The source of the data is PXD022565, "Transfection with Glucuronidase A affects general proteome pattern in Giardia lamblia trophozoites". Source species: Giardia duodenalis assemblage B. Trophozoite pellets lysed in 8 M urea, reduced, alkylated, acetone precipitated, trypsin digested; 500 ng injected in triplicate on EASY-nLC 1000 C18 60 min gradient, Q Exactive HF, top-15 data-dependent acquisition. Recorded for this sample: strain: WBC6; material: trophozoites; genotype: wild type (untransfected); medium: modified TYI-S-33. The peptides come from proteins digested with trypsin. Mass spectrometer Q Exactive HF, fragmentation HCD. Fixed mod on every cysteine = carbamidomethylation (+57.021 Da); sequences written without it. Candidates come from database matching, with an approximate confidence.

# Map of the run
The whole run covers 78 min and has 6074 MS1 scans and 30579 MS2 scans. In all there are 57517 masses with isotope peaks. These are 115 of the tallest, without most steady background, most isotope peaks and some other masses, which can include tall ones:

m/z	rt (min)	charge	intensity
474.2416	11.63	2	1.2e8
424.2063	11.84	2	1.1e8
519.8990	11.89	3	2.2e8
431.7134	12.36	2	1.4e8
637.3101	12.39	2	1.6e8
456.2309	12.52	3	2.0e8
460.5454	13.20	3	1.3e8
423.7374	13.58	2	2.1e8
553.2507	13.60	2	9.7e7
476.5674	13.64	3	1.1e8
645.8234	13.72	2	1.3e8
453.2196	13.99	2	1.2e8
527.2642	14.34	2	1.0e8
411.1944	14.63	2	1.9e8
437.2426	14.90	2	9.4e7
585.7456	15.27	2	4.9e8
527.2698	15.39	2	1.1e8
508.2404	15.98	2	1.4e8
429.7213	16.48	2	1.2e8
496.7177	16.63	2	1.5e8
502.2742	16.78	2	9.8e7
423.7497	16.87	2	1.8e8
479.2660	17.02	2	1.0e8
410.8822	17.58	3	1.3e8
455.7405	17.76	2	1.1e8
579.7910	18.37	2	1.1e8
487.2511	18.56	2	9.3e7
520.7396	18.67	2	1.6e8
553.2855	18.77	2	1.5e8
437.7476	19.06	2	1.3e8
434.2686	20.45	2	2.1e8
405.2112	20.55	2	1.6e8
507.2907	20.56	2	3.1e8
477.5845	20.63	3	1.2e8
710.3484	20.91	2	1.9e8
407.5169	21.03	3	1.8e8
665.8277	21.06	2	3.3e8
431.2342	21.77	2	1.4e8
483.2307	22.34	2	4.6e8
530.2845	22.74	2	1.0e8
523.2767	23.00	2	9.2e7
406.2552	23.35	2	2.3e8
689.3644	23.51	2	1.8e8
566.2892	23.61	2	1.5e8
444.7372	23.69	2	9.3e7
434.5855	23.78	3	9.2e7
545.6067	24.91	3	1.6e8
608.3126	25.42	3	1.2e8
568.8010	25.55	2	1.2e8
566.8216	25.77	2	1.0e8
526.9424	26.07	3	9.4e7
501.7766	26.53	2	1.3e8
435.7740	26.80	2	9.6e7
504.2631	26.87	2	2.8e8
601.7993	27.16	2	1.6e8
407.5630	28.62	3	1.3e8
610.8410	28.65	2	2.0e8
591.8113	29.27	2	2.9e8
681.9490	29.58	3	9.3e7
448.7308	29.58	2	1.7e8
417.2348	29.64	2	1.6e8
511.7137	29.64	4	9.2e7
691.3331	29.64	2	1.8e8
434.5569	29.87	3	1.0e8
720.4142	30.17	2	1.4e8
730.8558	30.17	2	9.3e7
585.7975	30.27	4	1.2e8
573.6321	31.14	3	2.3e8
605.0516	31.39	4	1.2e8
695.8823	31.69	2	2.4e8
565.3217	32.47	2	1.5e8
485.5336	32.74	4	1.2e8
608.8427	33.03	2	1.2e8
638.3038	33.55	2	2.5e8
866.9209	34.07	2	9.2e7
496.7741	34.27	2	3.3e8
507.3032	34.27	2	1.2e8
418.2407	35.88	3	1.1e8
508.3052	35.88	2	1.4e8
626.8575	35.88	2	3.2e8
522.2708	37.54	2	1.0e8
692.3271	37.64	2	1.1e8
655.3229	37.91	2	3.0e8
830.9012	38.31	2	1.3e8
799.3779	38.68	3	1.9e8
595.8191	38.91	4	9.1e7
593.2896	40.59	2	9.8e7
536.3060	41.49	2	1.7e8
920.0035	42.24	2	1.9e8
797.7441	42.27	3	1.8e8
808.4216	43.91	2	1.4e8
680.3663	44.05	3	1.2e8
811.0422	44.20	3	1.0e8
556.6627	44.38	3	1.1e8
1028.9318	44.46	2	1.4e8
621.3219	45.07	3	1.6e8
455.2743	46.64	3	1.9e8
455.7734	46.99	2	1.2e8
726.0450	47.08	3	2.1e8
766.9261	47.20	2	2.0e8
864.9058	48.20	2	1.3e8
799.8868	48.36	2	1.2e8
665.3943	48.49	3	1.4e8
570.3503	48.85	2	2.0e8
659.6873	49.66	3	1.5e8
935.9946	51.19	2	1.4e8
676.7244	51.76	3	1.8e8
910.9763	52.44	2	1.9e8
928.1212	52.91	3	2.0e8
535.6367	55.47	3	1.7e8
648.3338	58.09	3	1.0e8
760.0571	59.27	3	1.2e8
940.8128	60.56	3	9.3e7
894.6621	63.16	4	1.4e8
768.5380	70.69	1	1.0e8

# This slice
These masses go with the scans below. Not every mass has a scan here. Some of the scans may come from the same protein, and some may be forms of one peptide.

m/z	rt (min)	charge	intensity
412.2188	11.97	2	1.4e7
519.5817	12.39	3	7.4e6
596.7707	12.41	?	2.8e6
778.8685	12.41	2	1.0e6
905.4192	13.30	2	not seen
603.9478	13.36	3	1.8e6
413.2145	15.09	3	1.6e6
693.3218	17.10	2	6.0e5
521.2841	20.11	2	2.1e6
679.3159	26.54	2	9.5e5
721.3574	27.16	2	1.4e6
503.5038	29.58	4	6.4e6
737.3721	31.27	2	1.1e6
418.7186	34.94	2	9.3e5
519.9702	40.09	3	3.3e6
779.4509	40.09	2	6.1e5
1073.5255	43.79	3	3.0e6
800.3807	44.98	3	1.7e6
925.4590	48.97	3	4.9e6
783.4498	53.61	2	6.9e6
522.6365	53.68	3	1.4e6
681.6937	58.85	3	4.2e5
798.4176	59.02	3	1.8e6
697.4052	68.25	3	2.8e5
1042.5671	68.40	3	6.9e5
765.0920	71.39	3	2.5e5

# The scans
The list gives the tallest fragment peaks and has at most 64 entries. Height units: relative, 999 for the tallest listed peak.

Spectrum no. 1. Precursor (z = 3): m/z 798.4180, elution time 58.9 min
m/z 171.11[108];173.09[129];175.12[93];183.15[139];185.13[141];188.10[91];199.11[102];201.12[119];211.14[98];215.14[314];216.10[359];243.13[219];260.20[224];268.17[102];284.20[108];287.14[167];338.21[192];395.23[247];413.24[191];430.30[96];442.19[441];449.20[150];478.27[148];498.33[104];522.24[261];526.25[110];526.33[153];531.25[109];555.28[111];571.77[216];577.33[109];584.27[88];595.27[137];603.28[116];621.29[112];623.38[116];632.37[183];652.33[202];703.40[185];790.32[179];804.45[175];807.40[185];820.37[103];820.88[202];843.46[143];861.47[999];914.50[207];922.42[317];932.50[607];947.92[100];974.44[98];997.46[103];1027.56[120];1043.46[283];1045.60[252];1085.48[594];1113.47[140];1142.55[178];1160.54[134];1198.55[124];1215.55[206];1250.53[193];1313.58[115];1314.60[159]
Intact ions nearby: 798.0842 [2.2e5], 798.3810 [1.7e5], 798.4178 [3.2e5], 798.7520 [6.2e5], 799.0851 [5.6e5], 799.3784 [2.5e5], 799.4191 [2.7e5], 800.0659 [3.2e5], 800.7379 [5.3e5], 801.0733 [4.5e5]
Sequence: ELLGLPLPTQDIYDDNVSM(ox)IK with an M+3 precursor
Reliability: speculative, 35%
Other candidates: ELLGLPLP(ox)TQDIYDDNVSMIK with an M+3 precursor, speculative, 15%; other, tentative, 50%
The fragments leave the site open.
Fragment ions for the leading candidate: 215.14 a2; 243.13 b2; 260.20 y2; 338.21 b3-H2O; 395.23 b4-H2O; 413.24 b4; 498.33 a5; 526.33 b5; 623.38 b6; 1045.60 b10-NH3

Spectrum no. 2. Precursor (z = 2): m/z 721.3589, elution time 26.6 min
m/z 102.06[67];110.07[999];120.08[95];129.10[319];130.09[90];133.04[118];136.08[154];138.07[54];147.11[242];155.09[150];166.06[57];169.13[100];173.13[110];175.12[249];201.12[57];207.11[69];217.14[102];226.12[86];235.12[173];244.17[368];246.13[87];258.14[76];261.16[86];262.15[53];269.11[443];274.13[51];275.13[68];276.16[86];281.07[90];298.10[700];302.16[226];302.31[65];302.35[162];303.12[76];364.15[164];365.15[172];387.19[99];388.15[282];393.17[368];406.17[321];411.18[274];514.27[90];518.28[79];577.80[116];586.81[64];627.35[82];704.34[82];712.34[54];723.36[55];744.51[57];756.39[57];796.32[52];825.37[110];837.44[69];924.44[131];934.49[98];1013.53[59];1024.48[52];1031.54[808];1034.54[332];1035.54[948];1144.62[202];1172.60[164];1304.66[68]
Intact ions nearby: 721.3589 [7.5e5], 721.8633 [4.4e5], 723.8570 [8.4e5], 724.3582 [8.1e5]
Sequence: HCLPPGYVIEEK
Reliability: firm, 99%
Other candidates: none
Fragment ions: 102.06 E immonium; 110.07 H immonium; 129.10 y1-H2O; 130.09 y1-NH3; 133.04 C(cam) immonium; 136.08 Y immonium; 147.11 y1; 258.14 y2-H2O; 276.16 y2; 298.10 b2; 387.19 y3-H2O; 393.17 b3-H2O; 411.18 b3; 514.27 internal PPGYV; 518.28 y4; 627.35 internal PPGYVI; 825.37 b7; 837.44 y7; 924.44 b8; 934.49 y8; 1013.53 y9-H2O; 1031.54 y9; 1144.62 y10; 1304.66 y11

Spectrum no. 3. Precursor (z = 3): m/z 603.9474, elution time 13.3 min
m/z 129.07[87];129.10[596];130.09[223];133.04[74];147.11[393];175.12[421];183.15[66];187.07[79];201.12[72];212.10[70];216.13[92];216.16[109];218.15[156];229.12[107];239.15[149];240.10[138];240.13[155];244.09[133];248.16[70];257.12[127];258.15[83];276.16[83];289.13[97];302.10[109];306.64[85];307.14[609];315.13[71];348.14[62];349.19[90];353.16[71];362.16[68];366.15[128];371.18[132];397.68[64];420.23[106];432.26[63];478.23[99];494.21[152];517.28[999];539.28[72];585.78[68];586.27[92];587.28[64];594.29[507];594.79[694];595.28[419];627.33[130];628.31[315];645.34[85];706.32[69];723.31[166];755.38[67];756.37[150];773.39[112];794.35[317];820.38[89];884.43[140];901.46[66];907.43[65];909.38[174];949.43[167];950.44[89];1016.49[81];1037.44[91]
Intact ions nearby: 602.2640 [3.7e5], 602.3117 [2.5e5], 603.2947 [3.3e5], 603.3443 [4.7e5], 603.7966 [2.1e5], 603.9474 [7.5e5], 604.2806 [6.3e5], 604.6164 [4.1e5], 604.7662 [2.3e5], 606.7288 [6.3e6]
Sequence: NNHQTQADQQQPLCK
Reliability: firm, 99%
Other candidates: none
Fragment ions: 129.10 y1-H2O; 130.09 y1-NH3; 133.04 C(cam) immonium; 147.11 y1; 187.07 internal AD; 244.09 internal DQ; 257.12 internal QQ; 289.13 b5-H2O++; 307.14 y2; 315.13 internal QAD; 348.14 b3-H2O; 353.16 b6-H2O++; 362.16 b6++; 366.15 b3; 371.18 internal PLC; 397.68 b7++; 420.23 y3; 494.21 b4; 517.28 y4; 628.31 y5-NH3; 645.34 y5; 723.31 b6; 756.37 y6-NH3; 773.39 y6; 794.35 b7; 884.43 y7-NH3; 901.46 y7; 909.38 b8; 1016.49 y8; 1037.44 b9
Apparently also in the isolation window: QKENEVEMAK, charge 2, m/z 603.29; its peaks: 218.15 y2; 349.19 y3; 478.23 y4; 820.38 y7; 949.43 y8

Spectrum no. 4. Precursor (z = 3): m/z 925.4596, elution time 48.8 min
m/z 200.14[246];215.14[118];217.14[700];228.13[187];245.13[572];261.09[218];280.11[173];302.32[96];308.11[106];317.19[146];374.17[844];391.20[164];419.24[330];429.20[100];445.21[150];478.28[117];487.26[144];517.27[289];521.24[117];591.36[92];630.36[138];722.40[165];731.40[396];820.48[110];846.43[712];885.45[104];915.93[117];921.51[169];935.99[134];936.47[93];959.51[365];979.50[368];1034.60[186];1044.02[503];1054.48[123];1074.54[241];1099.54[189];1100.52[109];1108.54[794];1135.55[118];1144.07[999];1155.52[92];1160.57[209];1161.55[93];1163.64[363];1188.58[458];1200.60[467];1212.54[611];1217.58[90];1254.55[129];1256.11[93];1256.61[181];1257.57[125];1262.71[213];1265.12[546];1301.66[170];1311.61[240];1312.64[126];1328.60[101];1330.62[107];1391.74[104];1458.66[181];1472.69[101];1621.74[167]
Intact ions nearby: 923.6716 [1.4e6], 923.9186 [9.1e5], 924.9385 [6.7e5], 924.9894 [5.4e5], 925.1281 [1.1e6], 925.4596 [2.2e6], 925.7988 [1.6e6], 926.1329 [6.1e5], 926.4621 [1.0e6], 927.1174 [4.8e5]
Sequence: LMELAEESTRGPSALNDIDTIAEAAR with an M+1 precursor
Reliability: good, 90%
Other candidates: none
Fragment ions: 200.14 internal LN-CO; 215.14 internal TI; 217.14 a2; 228.13 internal LN; 245.13 b2; 261.09 internal ME; 317.19 y3; 374.17 b3; 445.21 internal MELA; 487.26 b4; 517.27 y5; 630.36 y6; 731.40 y7; 846.43 y8; 885.45 y17++; 935.99 y18++; 959.51 y9; 979.50 y19++; 1044.02 y20++; 1074.54 y10; 1099.54 y21-H2O++; 1108.54 y21++; 1135.55 y22-NH3++; 1144.07 y22++; 1160.57 b10; 1188.58 y11; 1200.60 y23++; 1217.58 b11; 1256.11 b24-NH3++; 1256.61 y24-NH3++; 1265.12 y24++; 1301.66 y12; 1472.69 b14

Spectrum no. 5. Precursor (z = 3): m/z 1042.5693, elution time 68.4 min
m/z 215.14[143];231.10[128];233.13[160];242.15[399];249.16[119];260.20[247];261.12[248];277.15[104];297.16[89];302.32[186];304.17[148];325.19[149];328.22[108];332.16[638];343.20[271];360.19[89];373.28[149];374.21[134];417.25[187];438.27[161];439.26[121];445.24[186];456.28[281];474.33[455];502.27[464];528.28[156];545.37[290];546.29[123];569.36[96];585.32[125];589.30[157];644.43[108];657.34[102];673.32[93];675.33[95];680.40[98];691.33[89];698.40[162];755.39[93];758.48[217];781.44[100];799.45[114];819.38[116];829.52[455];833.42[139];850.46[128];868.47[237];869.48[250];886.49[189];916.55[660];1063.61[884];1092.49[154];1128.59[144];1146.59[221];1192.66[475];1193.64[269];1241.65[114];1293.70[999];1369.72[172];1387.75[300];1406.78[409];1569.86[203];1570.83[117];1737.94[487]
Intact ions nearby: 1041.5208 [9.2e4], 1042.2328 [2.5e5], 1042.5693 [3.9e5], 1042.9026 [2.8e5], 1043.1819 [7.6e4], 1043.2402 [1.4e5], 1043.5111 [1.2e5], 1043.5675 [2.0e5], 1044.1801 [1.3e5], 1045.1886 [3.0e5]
Sequence: IQTLLETSPYLQPAYITEFSANVATLLK with an M+1 precursor
Reliability: firm, 99%
Other candidates: none
Fragment ions: 215.14 internal TL; 231.10 internal ET; 233.13 internal PY-CO; 242.15 b2; 249.16 internal YL-CO; 260.20 y2; 261.12 internal PY; 277.15 internal YL; 297.16 internal QPA; 325.19 b3-H2O; 328.22 internal TLL; 332.16 internal PAY; 343.20 b3; 373.28 y3; 374.21 internal PYL; 438.27 b4-H2O; 439.26 b4-NH3; 456.28 b4; 474.33 y4; 502.27 internal PYLQ; 545.37 y5; 569.36 b5; 644.43 y6; 675.33 internal PAYITE; 680.40 b6-H2O; 698.40 b6; 758.48 y7; 781.44 b7-H2O; 799.45 b7; 829.52 y8; 868.47 b8-H2O; 869.48 y16++; 886.49 b8; 916.55 y9; 1063.61 y10; 1128.59 b10-H2O; 1146.59 b10; 1192.66 y11; 1293.70 y12; 1369.72 b12-H2O; 1387.75 b12; 1406.78 y13; 1569.86 y14; 1737.94 y16

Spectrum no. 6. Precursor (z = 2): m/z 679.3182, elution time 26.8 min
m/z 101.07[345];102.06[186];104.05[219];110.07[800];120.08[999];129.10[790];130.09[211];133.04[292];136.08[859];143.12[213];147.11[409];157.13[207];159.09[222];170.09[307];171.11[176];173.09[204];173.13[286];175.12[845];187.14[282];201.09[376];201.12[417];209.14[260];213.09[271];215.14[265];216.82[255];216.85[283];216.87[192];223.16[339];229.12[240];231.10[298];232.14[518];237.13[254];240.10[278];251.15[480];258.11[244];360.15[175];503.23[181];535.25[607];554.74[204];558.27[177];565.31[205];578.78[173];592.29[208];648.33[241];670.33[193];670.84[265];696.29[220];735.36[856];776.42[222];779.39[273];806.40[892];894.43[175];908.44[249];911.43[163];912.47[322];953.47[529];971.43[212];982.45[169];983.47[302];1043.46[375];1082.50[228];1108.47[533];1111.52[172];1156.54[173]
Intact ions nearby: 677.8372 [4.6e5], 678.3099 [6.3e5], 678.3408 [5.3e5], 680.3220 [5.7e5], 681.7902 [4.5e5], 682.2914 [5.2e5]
Sequence: SSTEFASISTDGR
Reliability: firm, 99%
Other candidates: none
Fragment ions: 102.06 E immonium; 120.08 F immonium; 175.12 y1; 232.14 y2; 258.11 b3-H2O; 535.25 y5; 648.33 y6; 735.36 y7; 806.40 y8; 953.47 y9; 1082.50 y10; 1108.47 b11-H2O

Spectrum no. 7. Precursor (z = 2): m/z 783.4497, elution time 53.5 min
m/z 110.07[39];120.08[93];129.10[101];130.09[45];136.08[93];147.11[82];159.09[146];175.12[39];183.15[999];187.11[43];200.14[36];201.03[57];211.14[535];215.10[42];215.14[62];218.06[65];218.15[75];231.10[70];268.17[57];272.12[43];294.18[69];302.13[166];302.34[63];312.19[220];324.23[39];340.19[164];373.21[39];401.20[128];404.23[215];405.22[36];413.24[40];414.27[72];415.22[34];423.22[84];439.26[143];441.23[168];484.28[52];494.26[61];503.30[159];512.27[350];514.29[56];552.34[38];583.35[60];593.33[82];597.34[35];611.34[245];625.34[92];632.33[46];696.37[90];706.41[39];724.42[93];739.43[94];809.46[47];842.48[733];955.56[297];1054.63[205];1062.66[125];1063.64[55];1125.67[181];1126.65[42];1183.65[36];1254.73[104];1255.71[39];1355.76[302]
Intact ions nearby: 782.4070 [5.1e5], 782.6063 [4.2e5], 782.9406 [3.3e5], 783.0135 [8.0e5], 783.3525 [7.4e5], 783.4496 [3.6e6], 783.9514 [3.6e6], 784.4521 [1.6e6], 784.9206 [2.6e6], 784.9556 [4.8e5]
Sequence: PITEAVIPLEVWAK
Reliability: firm, 99%
Other candidates: none
Fragment ions: 129.10 y1-H2O; 130.09 y1-NH3; 147.11 y1; 159.09 W immonium; 183.15 a2; 200.14 y2-H2O; 211.14 b2; 215.14 internal IT; 218.15 y2; 231.10 internal TE; 294.18 b3-H2O; 302.13 internal TEA; 312.19 b3; 324.23 internal IPL; 340.19 internal PLE; 401.20 internal TEAV; 404.23 y3; 413.24 a4; 415.22 internal ITEA; 423.22 b4-H2O; 439.26 internal PLEV; 441.23 b4; 484.28 a5; 494.26 b5-H2O; 503.30 y4; 512.27 b5; 583.35 a6; 593.33 b6-H2O; 611.34 b6; 625.34 internal PLEVW; 632.33 y5; 696.37 internal PLEVWA; 706.41 b7-H2O; 724.42 b7; 842.48 y7; 955.56 y8; 1054.63 y9; 1125.67 y10; 1355.76 y12

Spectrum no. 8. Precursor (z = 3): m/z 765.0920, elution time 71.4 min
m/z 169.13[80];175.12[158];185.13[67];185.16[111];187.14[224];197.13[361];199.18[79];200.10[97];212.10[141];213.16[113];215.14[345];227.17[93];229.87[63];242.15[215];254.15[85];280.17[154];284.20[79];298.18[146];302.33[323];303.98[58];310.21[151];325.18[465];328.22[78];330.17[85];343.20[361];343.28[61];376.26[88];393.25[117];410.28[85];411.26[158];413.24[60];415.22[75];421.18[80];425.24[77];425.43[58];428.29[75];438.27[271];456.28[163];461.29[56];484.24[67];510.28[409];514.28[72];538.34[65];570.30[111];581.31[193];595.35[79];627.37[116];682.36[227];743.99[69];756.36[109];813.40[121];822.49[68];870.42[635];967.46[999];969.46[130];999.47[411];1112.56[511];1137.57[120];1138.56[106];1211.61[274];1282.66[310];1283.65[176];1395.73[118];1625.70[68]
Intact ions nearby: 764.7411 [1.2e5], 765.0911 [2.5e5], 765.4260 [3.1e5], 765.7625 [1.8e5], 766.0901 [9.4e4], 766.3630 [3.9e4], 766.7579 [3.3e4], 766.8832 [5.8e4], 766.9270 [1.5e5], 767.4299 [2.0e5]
Sequence: GALTLIVETIAVLEGMTAPTHR
Reliability: firm, 99%
Other candidates: none
Fragment ions: 175.12 y1; 185.13 internal AL; 185.16 internal IV-CO; 187.14 internal LT-CO; 197.13 internal LT-H2O; 199.18 internal LI-CO; 213.16 internal IV; 215.14 internal LT; 227.17 internal LI; 242.15 b3; 284.20 internal IAV; 310.21 internal LTL-H2O; 325.18 b4-H2O; 328.22 internal LTL; 330.17 internal VET; 343.20 b4; 413.24 internal AVLE; 415.22 internal ETIA; 428.29 a5; 438.27 b5-H2O; 456.28 b5; 510.28 y4; 581.31 y5; 682.36 y6; 813.40 y7; 870.42 y8; 999.47 y9; 1112.56 y10; 1211.61 y11; 1282.66 y12; 1395.73 y13

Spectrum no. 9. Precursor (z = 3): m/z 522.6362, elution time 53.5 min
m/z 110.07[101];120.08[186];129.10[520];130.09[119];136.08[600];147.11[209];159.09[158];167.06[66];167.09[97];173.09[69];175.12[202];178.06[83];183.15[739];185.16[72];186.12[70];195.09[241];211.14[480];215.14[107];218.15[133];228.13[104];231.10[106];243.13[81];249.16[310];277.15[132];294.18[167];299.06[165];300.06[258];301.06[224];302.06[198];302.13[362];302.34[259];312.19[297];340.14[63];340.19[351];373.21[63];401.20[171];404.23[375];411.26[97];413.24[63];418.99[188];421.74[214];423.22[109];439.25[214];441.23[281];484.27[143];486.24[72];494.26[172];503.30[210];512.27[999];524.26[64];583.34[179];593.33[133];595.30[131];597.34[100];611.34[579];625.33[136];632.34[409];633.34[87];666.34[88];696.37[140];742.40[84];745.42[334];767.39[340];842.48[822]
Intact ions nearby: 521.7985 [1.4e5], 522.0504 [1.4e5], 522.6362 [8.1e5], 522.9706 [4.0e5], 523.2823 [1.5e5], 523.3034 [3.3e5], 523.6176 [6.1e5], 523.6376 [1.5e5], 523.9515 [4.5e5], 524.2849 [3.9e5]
The same neutral mass as scan 7, in a different charge state and at about the same time. Shared peaks include that scan's b5, b6, y1, y2, y3, y4, y5 and y7.
Sequence: PITEAVIPLEVWAK
Reliability: firm, 99%
Other candidates: none
Fragment ions: 129.10 y1-H2O; 130.09 y1-NH3; 147.11 y1; 159.09 W immonium; 183.15 a2; 211.14 b2; 215.14 internal IT; 218.15 y2; 231.10 internal TE; 243.13 internal LE; 294.18 b3-H2O; 302.13 internal TEA; 312.19 b3; 340.19 internal PLE; 401.20 internal TEAV; 404.23 y3; 421.74 y7++; 423.22 b4-H2O; 439.25 internal PLEV; 441.23 b4; 484.27 a5; 486.24 internal EVWA; 494.26 b5-H2O; 503.30 y4; 512.27 b5; 583.34 a6; 593.33 b6-H2O; 611.34 b6; 625.33 internal PLEVW; 632.34 y5; 696.37 internal PLEVWA; 745.42 y6; 842.48 y7

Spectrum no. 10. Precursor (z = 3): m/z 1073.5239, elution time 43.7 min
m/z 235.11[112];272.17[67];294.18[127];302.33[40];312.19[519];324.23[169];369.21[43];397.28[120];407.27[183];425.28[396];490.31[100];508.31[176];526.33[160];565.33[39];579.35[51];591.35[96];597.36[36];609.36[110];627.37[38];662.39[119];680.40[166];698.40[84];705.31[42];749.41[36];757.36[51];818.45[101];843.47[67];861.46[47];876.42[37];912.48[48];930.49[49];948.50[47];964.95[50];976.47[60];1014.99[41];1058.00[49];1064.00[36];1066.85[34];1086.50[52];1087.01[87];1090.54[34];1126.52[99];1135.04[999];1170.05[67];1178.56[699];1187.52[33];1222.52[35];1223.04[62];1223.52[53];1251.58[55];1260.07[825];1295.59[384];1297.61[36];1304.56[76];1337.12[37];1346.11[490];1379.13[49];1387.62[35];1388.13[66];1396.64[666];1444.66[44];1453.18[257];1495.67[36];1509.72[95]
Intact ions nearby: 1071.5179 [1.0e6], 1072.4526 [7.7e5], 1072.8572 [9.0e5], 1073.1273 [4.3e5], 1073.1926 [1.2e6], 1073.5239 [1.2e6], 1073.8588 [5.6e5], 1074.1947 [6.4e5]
Sequence: TPILTTAYSPGSVNACCFSNTRPGVFATAR with an M+2 precursor
Reliability: good, 90%
Other candidates: none
Fragment ions: 235.11 internal AY; 294.18 b3-H2O; 312.19 b3; 324.23 internal PIL; 397.28 a4; 407.27 b4-H2O; 425.28 b4; 508.31 b5-H2O; 526.33 b5; 597.36 internal PILTTA; 609.36 b6-H2O; 627.37 b6; 680.40 b7-H2O; 698.40 b7; 818.45 y8; 843.47 b8-H2O; 861.46 b8; 930.49 b9-H2O; 948.50 b9; 964.95 y17++; 1058.00 y19++; 1066.85 prec-H2O+++; 1086.50 y20++; 1087.01 y20++ 13C; 1126.52 y21-NH3++; 1135.04 y21++; 1170.05 y22-NH3++; 1178.56 y22++; 1251.58 y23-NH3++; 1260.07 y23++; 1295.59 y24++; 1337.12 y25-H2O++; 1346.11 y25++; 1387.62 y26-H2O++; 1388.13 y26-NH3++; 1396.64 y26++; 1444.66 y27-NH3++; 1453.18 y27++; 1509.72 y28++

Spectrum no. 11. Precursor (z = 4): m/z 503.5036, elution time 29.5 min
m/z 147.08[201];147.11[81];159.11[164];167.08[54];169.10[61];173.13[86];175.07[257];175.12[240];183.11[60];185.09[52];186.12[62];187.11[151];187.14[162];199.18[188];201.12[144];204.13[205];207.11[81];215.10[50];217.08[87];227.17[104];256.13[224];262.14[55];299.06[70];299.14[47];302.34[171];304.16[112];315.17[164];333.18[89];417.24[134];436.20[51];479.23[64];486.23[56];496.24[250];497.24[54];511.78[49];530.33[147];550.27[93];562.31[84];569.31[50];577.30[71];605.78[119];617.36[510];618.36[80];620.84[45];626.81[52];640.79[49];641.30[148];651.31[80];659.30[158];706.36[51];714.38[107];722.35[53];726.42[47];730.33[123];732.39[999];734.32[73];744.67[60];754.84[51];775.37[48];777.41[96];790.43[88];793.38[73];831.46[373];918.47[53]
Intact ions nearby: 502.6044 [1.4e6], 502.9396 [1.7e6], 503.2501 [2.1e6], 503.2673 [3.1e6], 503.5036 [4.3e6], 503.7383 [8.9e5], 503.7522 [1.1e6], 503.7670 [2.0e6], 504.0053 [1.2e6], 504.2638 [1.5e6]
Sequence: none found

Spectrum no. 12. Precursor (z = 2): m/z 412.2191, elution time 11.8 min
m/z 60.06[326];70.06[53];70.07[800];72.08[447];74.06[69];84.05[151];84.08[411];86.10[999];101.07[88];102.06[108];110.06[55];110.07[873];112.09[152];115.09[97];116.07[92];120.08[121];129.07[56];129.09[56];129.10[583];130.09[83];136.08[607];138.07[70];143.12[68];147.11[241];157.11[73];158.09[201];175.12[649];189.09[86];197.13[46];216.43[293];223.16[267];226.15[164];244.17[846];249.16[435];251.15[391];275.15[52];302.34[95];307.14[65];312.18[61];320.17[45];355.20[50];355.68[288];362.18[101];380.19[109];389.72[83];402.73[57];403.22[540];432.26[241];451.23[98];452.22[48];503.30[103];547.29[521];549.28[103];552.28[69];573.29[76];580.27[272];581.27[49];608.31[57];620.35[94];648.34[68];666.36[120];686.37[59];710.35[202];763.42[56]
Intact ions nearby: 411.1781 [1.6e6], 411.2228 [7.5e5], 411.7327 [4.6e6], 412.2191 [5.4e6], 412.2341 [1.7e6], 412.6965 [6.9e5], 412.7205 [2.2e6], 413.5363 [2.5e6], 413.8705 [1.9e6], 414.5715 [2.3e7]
Sequence: HLEAEPK
Reliability: firm, 99%
Other candidates: none
Fragment ions: 70.07 P immonium; 84.05 E-H2O immonium; 84.08 K-NH3 immonium; 86.10 L/I immonium; 102.06 E immonium; 110.07 H immonium; 129.10 y1-H2O; 130.09 y1-NH3; 147.11 y1; 223.16 a2; 226.15 y2-H2O; 244.17 y2; 251.15 b2; 355.20 y3-H2O; 362.18 b3-H2O; 380.19 b3; 403.22 prec-H2O++; 451.23 b4; 552.28 a5; 573.29 y5; 580.27 b5; 686.37 y6

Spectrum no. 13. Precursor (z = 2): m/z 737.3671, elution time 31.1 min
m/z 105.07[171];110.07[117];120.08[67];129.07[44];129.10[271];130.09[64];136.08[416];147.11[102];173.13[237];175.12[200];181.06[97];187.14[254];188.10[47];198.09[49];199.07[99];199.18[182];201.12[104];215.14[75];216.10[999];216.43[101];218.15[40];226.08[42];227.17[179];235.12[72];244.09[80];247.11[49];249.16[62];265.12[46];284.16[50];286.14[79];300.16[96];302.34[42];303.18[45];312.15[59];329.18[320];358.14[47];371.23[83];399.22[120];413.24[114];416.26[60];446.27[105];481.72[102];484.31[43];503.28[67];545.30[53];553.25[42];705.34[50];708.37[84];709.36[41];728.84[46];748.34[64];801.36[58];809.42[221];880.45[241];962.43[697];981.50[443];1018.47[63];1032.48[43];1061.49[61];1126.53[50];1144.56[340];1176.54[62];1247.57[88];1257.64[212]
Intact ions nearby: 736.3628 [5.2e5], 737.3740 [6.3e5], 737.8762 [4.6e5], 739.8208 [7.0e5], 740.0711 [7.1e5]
Sequence: ILADVPCSGDGTLR
Reliability: good, 90%
Other candidates: none
Fragment ions: 175.12 y1; 199.18 a2; 227.17 b2; 286.14 internal ADV; 300.16 internal LAD; 312.15 internal DVP; 399.22 internal LADV; 413.24 b4; 446.27 y4; 481.72 y9++; 705.34 y7; 728.84 prec-NH3++; 962.43 y9; 1061.49 y10; 1176.54 y11; 1247.57 y12
Apparently also in the isolation window: SQLYTATYEIQR, charge 2, m/z 736.87; its peaks: 216.10 b2; 303.18 y2; 329.18 b3; 416.26 y3; 545.30 y4; 708.37 y5; 809.42 y6; 880.45 y7; 981.50 y8; 1144.56 y9; 1257.64 y10

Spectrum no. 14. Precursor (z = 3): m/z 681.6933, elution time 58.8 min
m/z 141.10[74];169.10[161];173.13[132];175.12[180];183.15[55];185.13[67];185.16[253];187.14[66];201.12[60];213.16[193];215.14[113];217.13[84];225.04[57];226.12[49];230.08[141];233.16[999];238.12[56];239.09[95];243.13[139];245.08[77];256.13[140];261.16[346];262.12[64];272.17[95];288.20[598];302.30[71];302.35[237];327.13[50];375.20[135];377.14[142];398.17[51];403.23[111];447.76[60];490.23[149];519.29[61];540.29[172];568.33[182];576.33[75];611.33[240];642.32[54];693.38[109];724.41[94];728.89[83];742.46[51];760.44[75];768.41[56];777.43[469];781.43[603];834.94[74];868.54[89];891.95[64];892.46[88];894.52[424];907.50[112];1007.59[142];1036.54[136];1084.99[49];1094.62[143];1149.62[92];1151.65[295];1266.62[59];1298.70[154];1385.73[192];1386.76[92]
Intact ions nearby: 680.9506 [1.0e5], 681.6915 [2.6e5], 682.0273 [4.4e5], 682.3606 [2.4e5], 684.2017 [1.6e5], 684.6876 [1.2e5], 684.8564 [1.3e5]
Sequence: LFNDPASFGSILGLAHDLR
Reliability: firm, 99%
Other candidates: none
Fragment ions: 141.10 internal PA-CO; 169.10 internal PA; 173.13 internal SI-CO; 175.12 y1; 185.13 internal LA; 201.12 internal SI; 230.08 internal ND; 233.16 a2; 238.12 internal PAS-H2O; 256.13 internal PAS; 261.16 b2; 262.12 internal FN; 288.20 y2; 327.13 internal NDP; 375.20 b3; 377.14 internal FND; 403.23 y3; 447.76 y8++; 490.23 b4; 540.29 y4; 576.33 y11++; 611.33 y5; 693.38 y13++; 724.41 y6; 728.89 y14++; 768.41 y15-H2O++; 777.43 y15++; 781.43 y7; 834.94 y16++; 891.95 y17++; 892.46 y17++ 13C; 894.52 y8; 1007.59 y9; 1094.62 y10; 1151.65 y11; 1298.70 y12; 1385.73 y13

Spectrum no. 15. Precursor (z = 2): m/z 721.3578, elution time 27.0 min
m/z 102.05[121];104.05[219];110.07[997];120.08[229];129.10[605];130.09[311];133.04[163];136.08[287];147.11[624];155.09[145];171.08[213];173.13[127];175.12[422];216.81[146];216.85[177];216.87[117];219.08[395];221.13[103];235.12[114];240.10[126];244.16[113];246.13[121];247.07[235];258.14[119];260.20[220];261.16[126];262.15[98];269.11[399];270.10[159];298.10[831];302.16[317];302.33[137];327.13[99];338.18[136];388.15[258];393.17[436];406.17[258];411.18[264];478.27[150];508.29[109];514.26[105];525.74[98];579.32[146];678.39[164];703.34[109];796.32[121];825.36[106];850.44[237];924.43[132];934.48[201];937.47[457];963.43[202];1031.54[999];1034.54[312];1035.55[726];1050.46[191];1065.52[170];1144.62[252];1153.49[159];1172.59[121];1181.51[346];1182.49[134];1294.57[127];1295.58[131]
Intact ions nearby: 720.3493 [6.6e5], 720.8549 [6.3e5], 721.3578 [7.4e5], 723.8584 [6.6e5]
The same precursor as scan 2 and at about the same time. The peaks in common include that scan's b2, b3, b7, b8, y1, y8, y9 and y10.
Sequence: HCLPPGYVIEEK
Reliability: firm, 99%
Other candidates: none
Fragment ions: 102.05 E immonium; 110.07 H immonium; 129.10 y1-H2O; 130.09 y1-NH3; 133.04 C(cam) immonium; 136.08 Y immonium; 147.11 y1; 258.14 y2-H2O; 270.10 a2; 298.10 b2; 393.17 b3-H2O; 411.18 b3; 514.26 internal PPGYV; 825.36 b7; 924.43 b8; 934.48 y8; 1031.54 y9; 1144.62 y10; 1295.58 b11
Apparently also in the isolation window: DMEQSGDVAAVYR, charge 2, m/z 720.82; its peaks: 175.12 y1; 247.07 b2; 338.18 y2; 508.29 y4; 579.32 y5; 678.39 y6; 850.44 y8; 937.47 y9; 1065.52 y10

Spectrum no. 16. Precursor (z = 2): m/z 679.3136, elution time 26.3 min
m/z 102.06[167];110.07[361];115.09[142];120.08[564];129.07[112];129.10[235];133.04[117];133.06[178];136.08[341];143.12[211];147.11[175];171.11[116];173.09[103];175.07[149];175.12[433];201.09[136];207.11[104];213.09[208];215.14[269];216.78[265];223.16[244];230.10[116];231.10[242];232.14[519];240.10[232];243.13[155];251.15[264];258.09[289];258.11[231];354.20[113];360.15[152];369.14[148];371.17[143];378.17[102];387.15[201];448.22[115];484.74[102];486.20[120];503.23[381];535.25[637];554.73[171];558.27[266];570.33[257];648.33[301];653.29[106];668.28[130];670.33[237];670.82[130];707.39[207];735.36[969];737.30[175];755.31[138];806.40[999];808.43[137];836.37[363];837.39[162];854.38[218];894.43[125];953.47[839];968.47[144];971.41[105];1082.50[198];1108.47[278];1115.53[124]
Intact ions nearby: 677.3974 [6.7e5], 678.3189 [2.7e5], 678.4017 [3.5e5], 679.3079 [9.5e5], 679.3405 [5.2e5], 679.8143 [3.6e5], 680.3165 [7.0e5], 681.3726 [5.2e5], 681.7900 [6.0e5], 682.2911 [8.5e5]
The same precursor as scan 6 and at about the same time. Recurring here: scan 6's y1, y2, y5, y6, y7, y8, y9 and y10.
Sequence: SSTEFASISTDGR
Reliability: firm, 99%
Other candidates: none
Fragment ions: 102.06 E immonium; 120.08 F immonium; 175.07 b2; 175.12 y1; 213.09 internal TE-H2O; 231.10 internal TE; 232.14 y2; 258.11 b3-H2O; 360.15 internal TEF-H2O; 378.17 internal TEF; 387.15 b4-H2O; 535.25 y5; 648.33 y6; 735.36 y7; 806.40 y8; 953.47 y9; 1082.50 y10; 1108.47 b11-H2O

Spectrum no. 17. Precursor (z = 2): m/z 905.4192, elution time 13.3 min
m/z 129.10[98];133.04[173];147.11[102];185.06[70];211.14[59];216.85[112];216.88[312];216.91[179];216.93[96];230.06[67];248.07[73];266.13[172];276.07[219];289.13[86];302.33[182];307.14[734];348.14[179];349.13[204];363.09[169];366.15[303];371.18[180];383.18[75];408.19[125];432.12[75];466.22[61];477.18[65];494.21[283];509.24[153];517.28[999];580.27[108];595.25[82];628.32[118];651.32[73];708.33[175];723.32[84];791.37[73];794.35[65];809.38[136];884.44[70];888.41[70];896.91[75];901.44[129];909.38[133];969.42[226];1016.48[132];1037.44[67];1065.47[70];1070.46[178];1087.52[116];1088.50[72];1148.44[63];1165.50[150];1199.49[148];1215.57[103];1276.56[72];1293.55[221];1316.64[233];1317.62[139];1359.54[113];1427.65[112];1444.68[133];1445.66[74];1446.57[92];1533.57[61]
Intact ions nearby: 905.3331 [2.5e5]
The same neutral mass as scan 3, in a different charge state and at about the same time. The peaks in common include scan 3's b7, b8, b9, y1, y2, y4, y7 and y8.
Sequence: NNHQTQADQQQPLCK
Reliability: firm, 99%
Other candidates: none
Fragment ions: 129.10 y1-H2O; 133.04 C(cam) immonium; 147.11 y1; 211.14 internal PL; 266.13 internal HQ; 289.13 y2-H2O; 307.14 y2; 348.14 b3-H2O; 349.13 b3-NH3; 366.15 b3; 371.18 internal PLC; 466.22 a4; 477.18 b4-NH3; 494.21 b4; 517.28 y4; 595.25 b5; 628.32 y5-NH3; 723.32 b6; 791.37 y13++; 794.35 b7; 884.44 y7-NH3; 896.91 prec-NH3++; 901.44 y7; 909.38 b8; 1016.48 y8; 1037.44 b9; 1087.52 y9; 1165.50 b10; 1215.57 y10; 1293.55 b11; 1316.64 y11; 1427.65 y12-NH3; 1444.68 y12

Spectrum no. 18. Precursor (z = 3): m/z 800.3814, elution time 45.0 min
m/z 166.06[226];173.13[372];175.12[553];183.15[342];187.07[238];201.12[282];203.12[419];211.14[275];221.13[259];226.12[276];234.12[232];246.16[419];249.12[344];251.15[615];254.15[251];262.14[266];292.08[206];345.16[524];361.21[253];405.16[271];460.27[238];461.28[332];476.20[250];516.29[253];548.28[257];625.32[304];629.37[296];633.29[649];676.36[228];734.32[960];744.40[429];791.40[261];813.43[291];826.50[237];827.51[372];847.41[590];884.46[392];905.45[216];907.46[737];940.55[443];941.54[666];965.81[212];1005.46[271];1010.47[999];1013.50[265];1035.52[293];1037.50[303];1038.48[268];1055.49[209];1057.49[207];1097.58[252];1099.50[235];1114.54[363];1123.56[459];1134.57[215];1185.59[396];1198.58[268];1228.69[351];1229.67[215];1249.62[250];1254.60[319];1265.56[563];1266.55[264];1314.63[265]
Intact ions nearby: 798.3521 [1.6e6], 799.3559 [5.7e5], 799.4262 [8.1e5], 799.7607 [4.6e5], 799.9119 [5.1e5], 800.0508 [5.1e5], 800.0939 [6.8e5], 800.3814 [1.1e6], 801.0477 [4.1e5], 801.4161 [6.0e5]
Sequence: KFVTAFCNMTYQYDINLNR with an M+1 precursor
Reliability: good, 90%
Other candidates: none
Fragment ions: 175.12 y1; 516.29 y4; 629.37 y5; 744.40 y6; 907.46 y7; 1035.52 y8; 1055.49 b17++; 1099.50 b9; 1198.58 y9

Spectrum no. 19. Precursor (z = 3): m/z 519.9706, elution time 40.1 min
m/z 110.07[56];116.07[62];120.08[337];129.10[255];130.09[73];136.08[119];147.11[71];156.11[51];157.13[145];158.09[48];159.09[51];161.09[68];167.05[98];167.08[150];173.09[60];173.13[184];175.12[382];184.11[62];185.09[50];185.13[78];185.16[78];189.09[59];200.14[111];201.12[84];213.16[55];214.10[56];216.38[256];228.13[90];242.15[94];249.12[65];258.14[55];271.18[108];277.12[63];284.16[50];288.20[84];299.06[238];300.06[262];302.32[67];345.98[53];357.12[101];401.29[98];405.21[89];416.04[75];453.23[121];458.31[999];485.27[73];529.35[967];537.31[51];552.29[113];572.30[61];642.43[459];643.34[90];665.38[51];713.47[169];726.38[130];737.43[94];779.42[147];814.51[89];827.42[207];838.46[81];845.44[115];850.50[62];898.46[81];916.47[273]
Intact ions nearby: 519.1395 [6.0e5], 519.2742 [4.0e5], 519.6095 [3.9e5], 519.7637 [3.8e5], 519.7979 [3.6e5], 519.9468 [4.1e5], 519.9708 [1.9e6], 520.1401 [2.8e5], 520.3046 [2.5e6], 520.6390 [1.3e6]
Sequence: KENISATTALAGIIR
Reliability: firm, 99%
Other candidates: none
Fragment ions: 157.13 internal AL-CO; 158.09 y1-NH3; 173.09 internal AT; 173.13 internal IS-CO; 175.12 y1; 185.13 internal AL; 200.14 internal NI-CO; 201.12 internal IS; 228.13 internal NI; 242.15 internal LAG; 258.14 b2; 271.18 y2-NH3; 288.20 y2; 401.29 y3; 458.31 y4; 485.27 b4; 529.35 y5; 537.31 y11++; 572.30 b5; 642.43 y6; 643.34 b6; 713.47 y7; 726.38 b7-H2O; 814.51 y8; 827.42 b8-H2O; 845.44 b8; 898.46 b9-H2O; 916.47 b9

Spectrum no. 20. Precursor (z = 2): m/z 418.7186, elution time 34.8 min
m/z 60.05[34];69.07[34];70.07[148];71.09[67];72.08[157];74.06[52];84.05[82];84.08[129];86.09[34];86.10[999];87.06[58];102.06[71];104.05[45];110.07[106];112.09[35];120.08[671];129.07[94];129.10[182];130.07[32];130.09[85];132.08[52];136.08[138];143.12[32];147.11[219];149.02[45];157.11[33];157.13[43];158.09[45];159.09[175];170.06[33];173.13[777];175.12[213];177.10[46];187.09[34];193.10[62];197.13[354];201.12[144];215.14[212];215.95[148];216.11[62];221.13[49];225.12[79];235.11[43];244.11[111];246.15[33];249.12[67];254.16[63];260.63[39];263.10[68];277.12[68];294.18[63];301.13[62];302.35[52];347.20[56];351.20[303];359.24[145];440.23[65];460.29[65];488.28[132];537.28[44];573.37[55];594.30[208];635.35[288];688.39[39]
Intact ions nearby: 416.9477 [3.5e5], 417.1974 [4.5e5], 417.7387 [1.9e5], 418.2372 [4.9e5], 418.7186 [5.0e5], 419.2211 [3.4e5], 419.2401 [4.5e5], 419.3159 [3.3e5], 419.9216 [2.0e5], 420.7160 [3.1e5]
Sequence: EIGWGFK
Reliability: firm, 99%
Other candidates: none
Fragment ions: 84.05 E-H2O immonium; 84.08 K-NH3 immonium; 86.10 L/I immonium; 102.06 a1; 120.08 F immonium; 129.10 y1-H2O; 130.09 y1-NH3; 147.11 y1; 159.09 W immonium; 215.14 a2; 225.12 b2-H2O; 260.63 y4-NH3++; 294.18 y2; 301.13 internal GWG; 351.20 y3; 537.28 y4; 594.30 y5

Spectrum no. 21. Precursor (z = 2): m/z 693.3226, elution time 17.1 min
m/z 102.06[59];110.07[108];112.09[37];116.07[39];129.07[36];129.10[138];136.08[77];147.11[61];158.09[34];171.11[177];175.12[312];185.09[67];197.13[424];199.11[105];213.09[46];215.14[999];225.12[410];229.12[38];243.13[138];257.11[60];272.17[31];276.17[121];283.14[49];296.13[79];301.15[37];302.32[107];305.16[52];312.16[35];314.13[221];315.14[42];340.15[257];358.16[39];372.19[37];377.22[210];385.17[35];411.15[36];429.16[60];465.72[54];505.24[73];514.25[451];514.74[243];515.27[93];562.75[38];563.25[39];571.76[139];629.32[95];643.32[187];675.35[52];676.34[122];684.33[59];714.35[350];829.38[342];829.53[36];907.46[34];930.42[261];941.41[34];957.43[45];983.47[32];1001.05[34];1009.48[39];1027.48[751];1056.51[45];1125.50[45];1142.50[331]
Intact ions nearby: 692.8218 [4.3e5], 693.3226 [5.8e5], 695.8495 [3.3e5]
Sequence: EIDPTDAEHTTR with an M+1 precursor
Reliability: firm, 99%
Other candidates: none
Fragment ions: 102.06 a1; 110.07 H immonium; 112.09 R-NH3 immonium; 158.09 y1-NH3; 171.11 internal PT-CO; 175.12 y1; 185.09 internal DP-CO; 199.11 internal PT; 213.09 internal DP; 215.14 a2; 225.12 b2-H2O; 229.12 internal ID; 243.13 b2; 276.17 y2; 296.13 internal DPT-H2O; 314.13 internal DPT; 340.15 b3-H2O; 358.16 b3; 377.22 y3; 385.17 internal PTDA; 429.16 internal DPTD; 465.72 y8++; 505.24 y9-H2O++; 562.75 y10-H2O++; 571.76 y10++; 643.32 y5; 714.35 y6; 829.38 y7; 930.42 y8; 1009.48 y9-H2O; 1027.48 y9; 1142.50 y10

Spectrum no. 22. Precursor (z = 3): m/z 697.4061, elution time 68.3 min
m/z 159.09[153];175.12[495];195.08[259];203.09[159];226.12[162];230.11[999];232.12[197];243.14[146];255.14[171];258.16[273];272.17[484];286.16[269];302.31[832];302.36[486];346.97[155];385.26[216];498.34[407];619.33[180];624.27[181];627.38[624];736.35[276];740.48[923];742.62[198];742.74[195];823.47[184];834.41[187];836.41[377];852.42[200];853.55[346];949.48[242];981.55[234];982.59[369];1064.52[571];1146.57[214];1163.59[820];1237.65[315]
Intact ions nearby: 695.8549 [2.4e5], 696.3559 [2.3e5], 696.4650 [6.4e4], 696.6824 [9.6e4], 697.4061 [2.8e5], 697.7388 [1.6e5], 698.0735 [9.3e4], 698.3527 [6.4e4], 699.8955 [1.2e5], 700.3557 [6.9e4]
Sequence: VWNKPELLQEILELIPR
Reliability: firm, 99%
Other candidates: none
Fragment ions: 159.09 W immonium; 175.12 y1; 243.14 internal EL; 255.14 y2-NH3; 258.16 a2; 272.17 y2; 286.16 b2; 385.26 y3; 498.34 y4; 619.33 b10++; 627.38 y5; 740.48 y6; 853.55 y7; 982.59 y8; 1237.65 b10

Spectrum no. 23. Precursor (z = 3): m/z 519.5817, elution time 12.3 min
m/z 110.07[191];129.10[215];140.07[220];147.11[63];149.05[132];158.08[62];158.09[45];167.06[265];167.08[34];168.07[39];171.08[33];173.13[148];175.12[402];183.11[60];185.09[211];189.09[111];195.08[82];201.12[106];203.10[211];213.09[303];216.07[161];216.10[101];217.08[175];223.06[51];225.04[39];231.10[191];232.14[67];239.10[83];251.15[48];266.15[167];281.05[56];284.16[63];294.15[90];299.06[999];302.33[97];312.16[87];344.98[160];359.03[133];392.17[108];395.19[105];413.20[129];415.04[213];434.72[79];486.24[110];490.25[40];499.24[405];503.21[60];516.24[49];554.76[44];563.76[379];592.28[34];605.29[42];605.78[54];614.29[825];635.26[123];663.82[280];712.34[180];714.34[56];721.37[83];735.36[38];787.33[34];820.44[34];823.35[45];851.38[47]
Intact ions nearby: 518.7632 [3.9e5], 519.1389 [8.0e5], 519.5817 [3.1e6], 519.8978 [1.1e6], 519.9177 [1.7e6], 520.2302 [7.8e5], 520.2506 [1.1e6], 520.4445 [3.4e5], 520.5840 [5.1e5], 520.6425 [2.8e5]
Sequence: ETVTEERPESSHR
Reliability: firm, 99%
Other candidates: none
Fragment ions: 110.07 H immonium; 158.09 y1-NH3; 173.13 internal TV-CO; 175.12 y1; 183.11 internal TV-H2O; 189.09 internal ES-CO; 201.12 internal TV; 203.10 a2; 213.09 b2-H2O; 217.08 internal ES; 231.10 b2; 312.16 b3-H2O; 413.20 b4-H2O; 434.72 y7++; 486.24 y4; 499.24 y8++; 516.24 internal TEER; 554.76 y9-H2O++; 563.76 y9++; 605.29 y10-H2O++; 605.78 y10-NH3++; 614.29 y10++; 663.82 y11++; 712.34 y6

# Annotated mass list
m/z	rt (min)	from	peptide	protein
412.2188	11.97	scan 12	HLEAEPK	-
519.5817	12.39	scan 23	ETVTEERPESSHR	-
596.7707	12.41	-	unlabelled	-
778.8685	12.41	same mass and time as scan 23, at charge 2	ETVTEERPESSHR	-
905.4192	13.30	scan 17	NNHQTQADQQQPLCK	-
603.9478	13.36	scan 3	NNHQTQADQQQPLCK	-
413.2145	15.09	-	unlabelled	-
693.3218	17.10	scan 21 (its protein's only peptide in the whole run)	EIDPTDAEHTTR with an M+1 precursor	Dynein intermediate chain/ WD-repeat family protein (A0A132NRP8) (rests on one peptide)
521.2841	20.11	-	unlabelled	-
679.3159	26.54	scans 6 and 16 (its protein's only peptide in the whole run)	SSTEFASISTDGR	Dynein intermediate chain/ WD-repeat family protein (A0A132NRP8) (rests on one peptide)
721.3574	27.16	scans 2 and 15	HCLPPGYVIEEK	Transporter/ Zinc finger domain-containing protein (A0A132NPQ3)
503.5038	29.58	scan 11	unlabelled	-
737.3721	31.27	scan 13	ILADVPCSGDGTLR	-
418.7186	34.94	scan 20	EIGWGFK	Transporter/ Zinc finger domain-containing protein (A0A132NPQ3)
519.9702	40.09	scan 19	KENISATTALAGIIR	-
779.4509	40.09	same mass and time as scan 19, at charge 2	KENISATTALAGIIR	-
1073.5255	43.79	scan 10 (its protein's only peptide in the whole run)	TPILTTAYSPGSVNACCFSNTRPGVFATAR with an M+2 precursor	Dynein intermediate chain/ WD-repeat family protein (A0A132NRP8) (rests on one peptide)
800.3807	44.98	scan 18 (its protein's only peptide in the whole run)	KFVTAFCNMTYQYDINLNR with an M+1 precursor	Dynein intermediate chain/ WD-repeat family protein (A0A132NRP8) (rests on one peptide)
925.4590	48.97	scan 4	LMELAEESTRGPSALNDIDTIAEAAR with an M+1 precursor	-
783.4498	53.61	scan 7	PITEAVIPLEVWAK	-
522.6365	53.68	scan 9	PITEAVIPLEVWAK	-
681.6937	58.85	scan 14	LFNDPASFGSILGLAHDLR	-
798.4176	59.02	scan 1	ELLGLPLPTQDIYDDNVSM(ox)IK with an M+3 precursor (only a guess)	-
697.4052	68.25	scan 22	VWNKPELLQEILELIPR	-
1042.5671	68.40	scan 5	IQTLLETSPYLQPAYITEFSANVATLLK with an M+1 precursor	-
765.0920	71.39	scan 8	GALTLIVETIAVLEGMTAPTHR	-

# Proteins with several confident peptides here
- Scans 2, 15 and 20: 2 peptides of Transporter/ Zinc finger domain-containing protein (QR46_4039, A0A132NPQ3). These scans cover residues 250-256 and 270-281 of its 410 residues.
- Scans 6, 10, 16, 18 and 21: 4 peptides of Dynein intermediate chain/ WD-repeat family protein (QR46_3264, A0A132NRP8). These scans cover residues 85-96, 183-201, 326-338 and 470-499 of its 627 residues.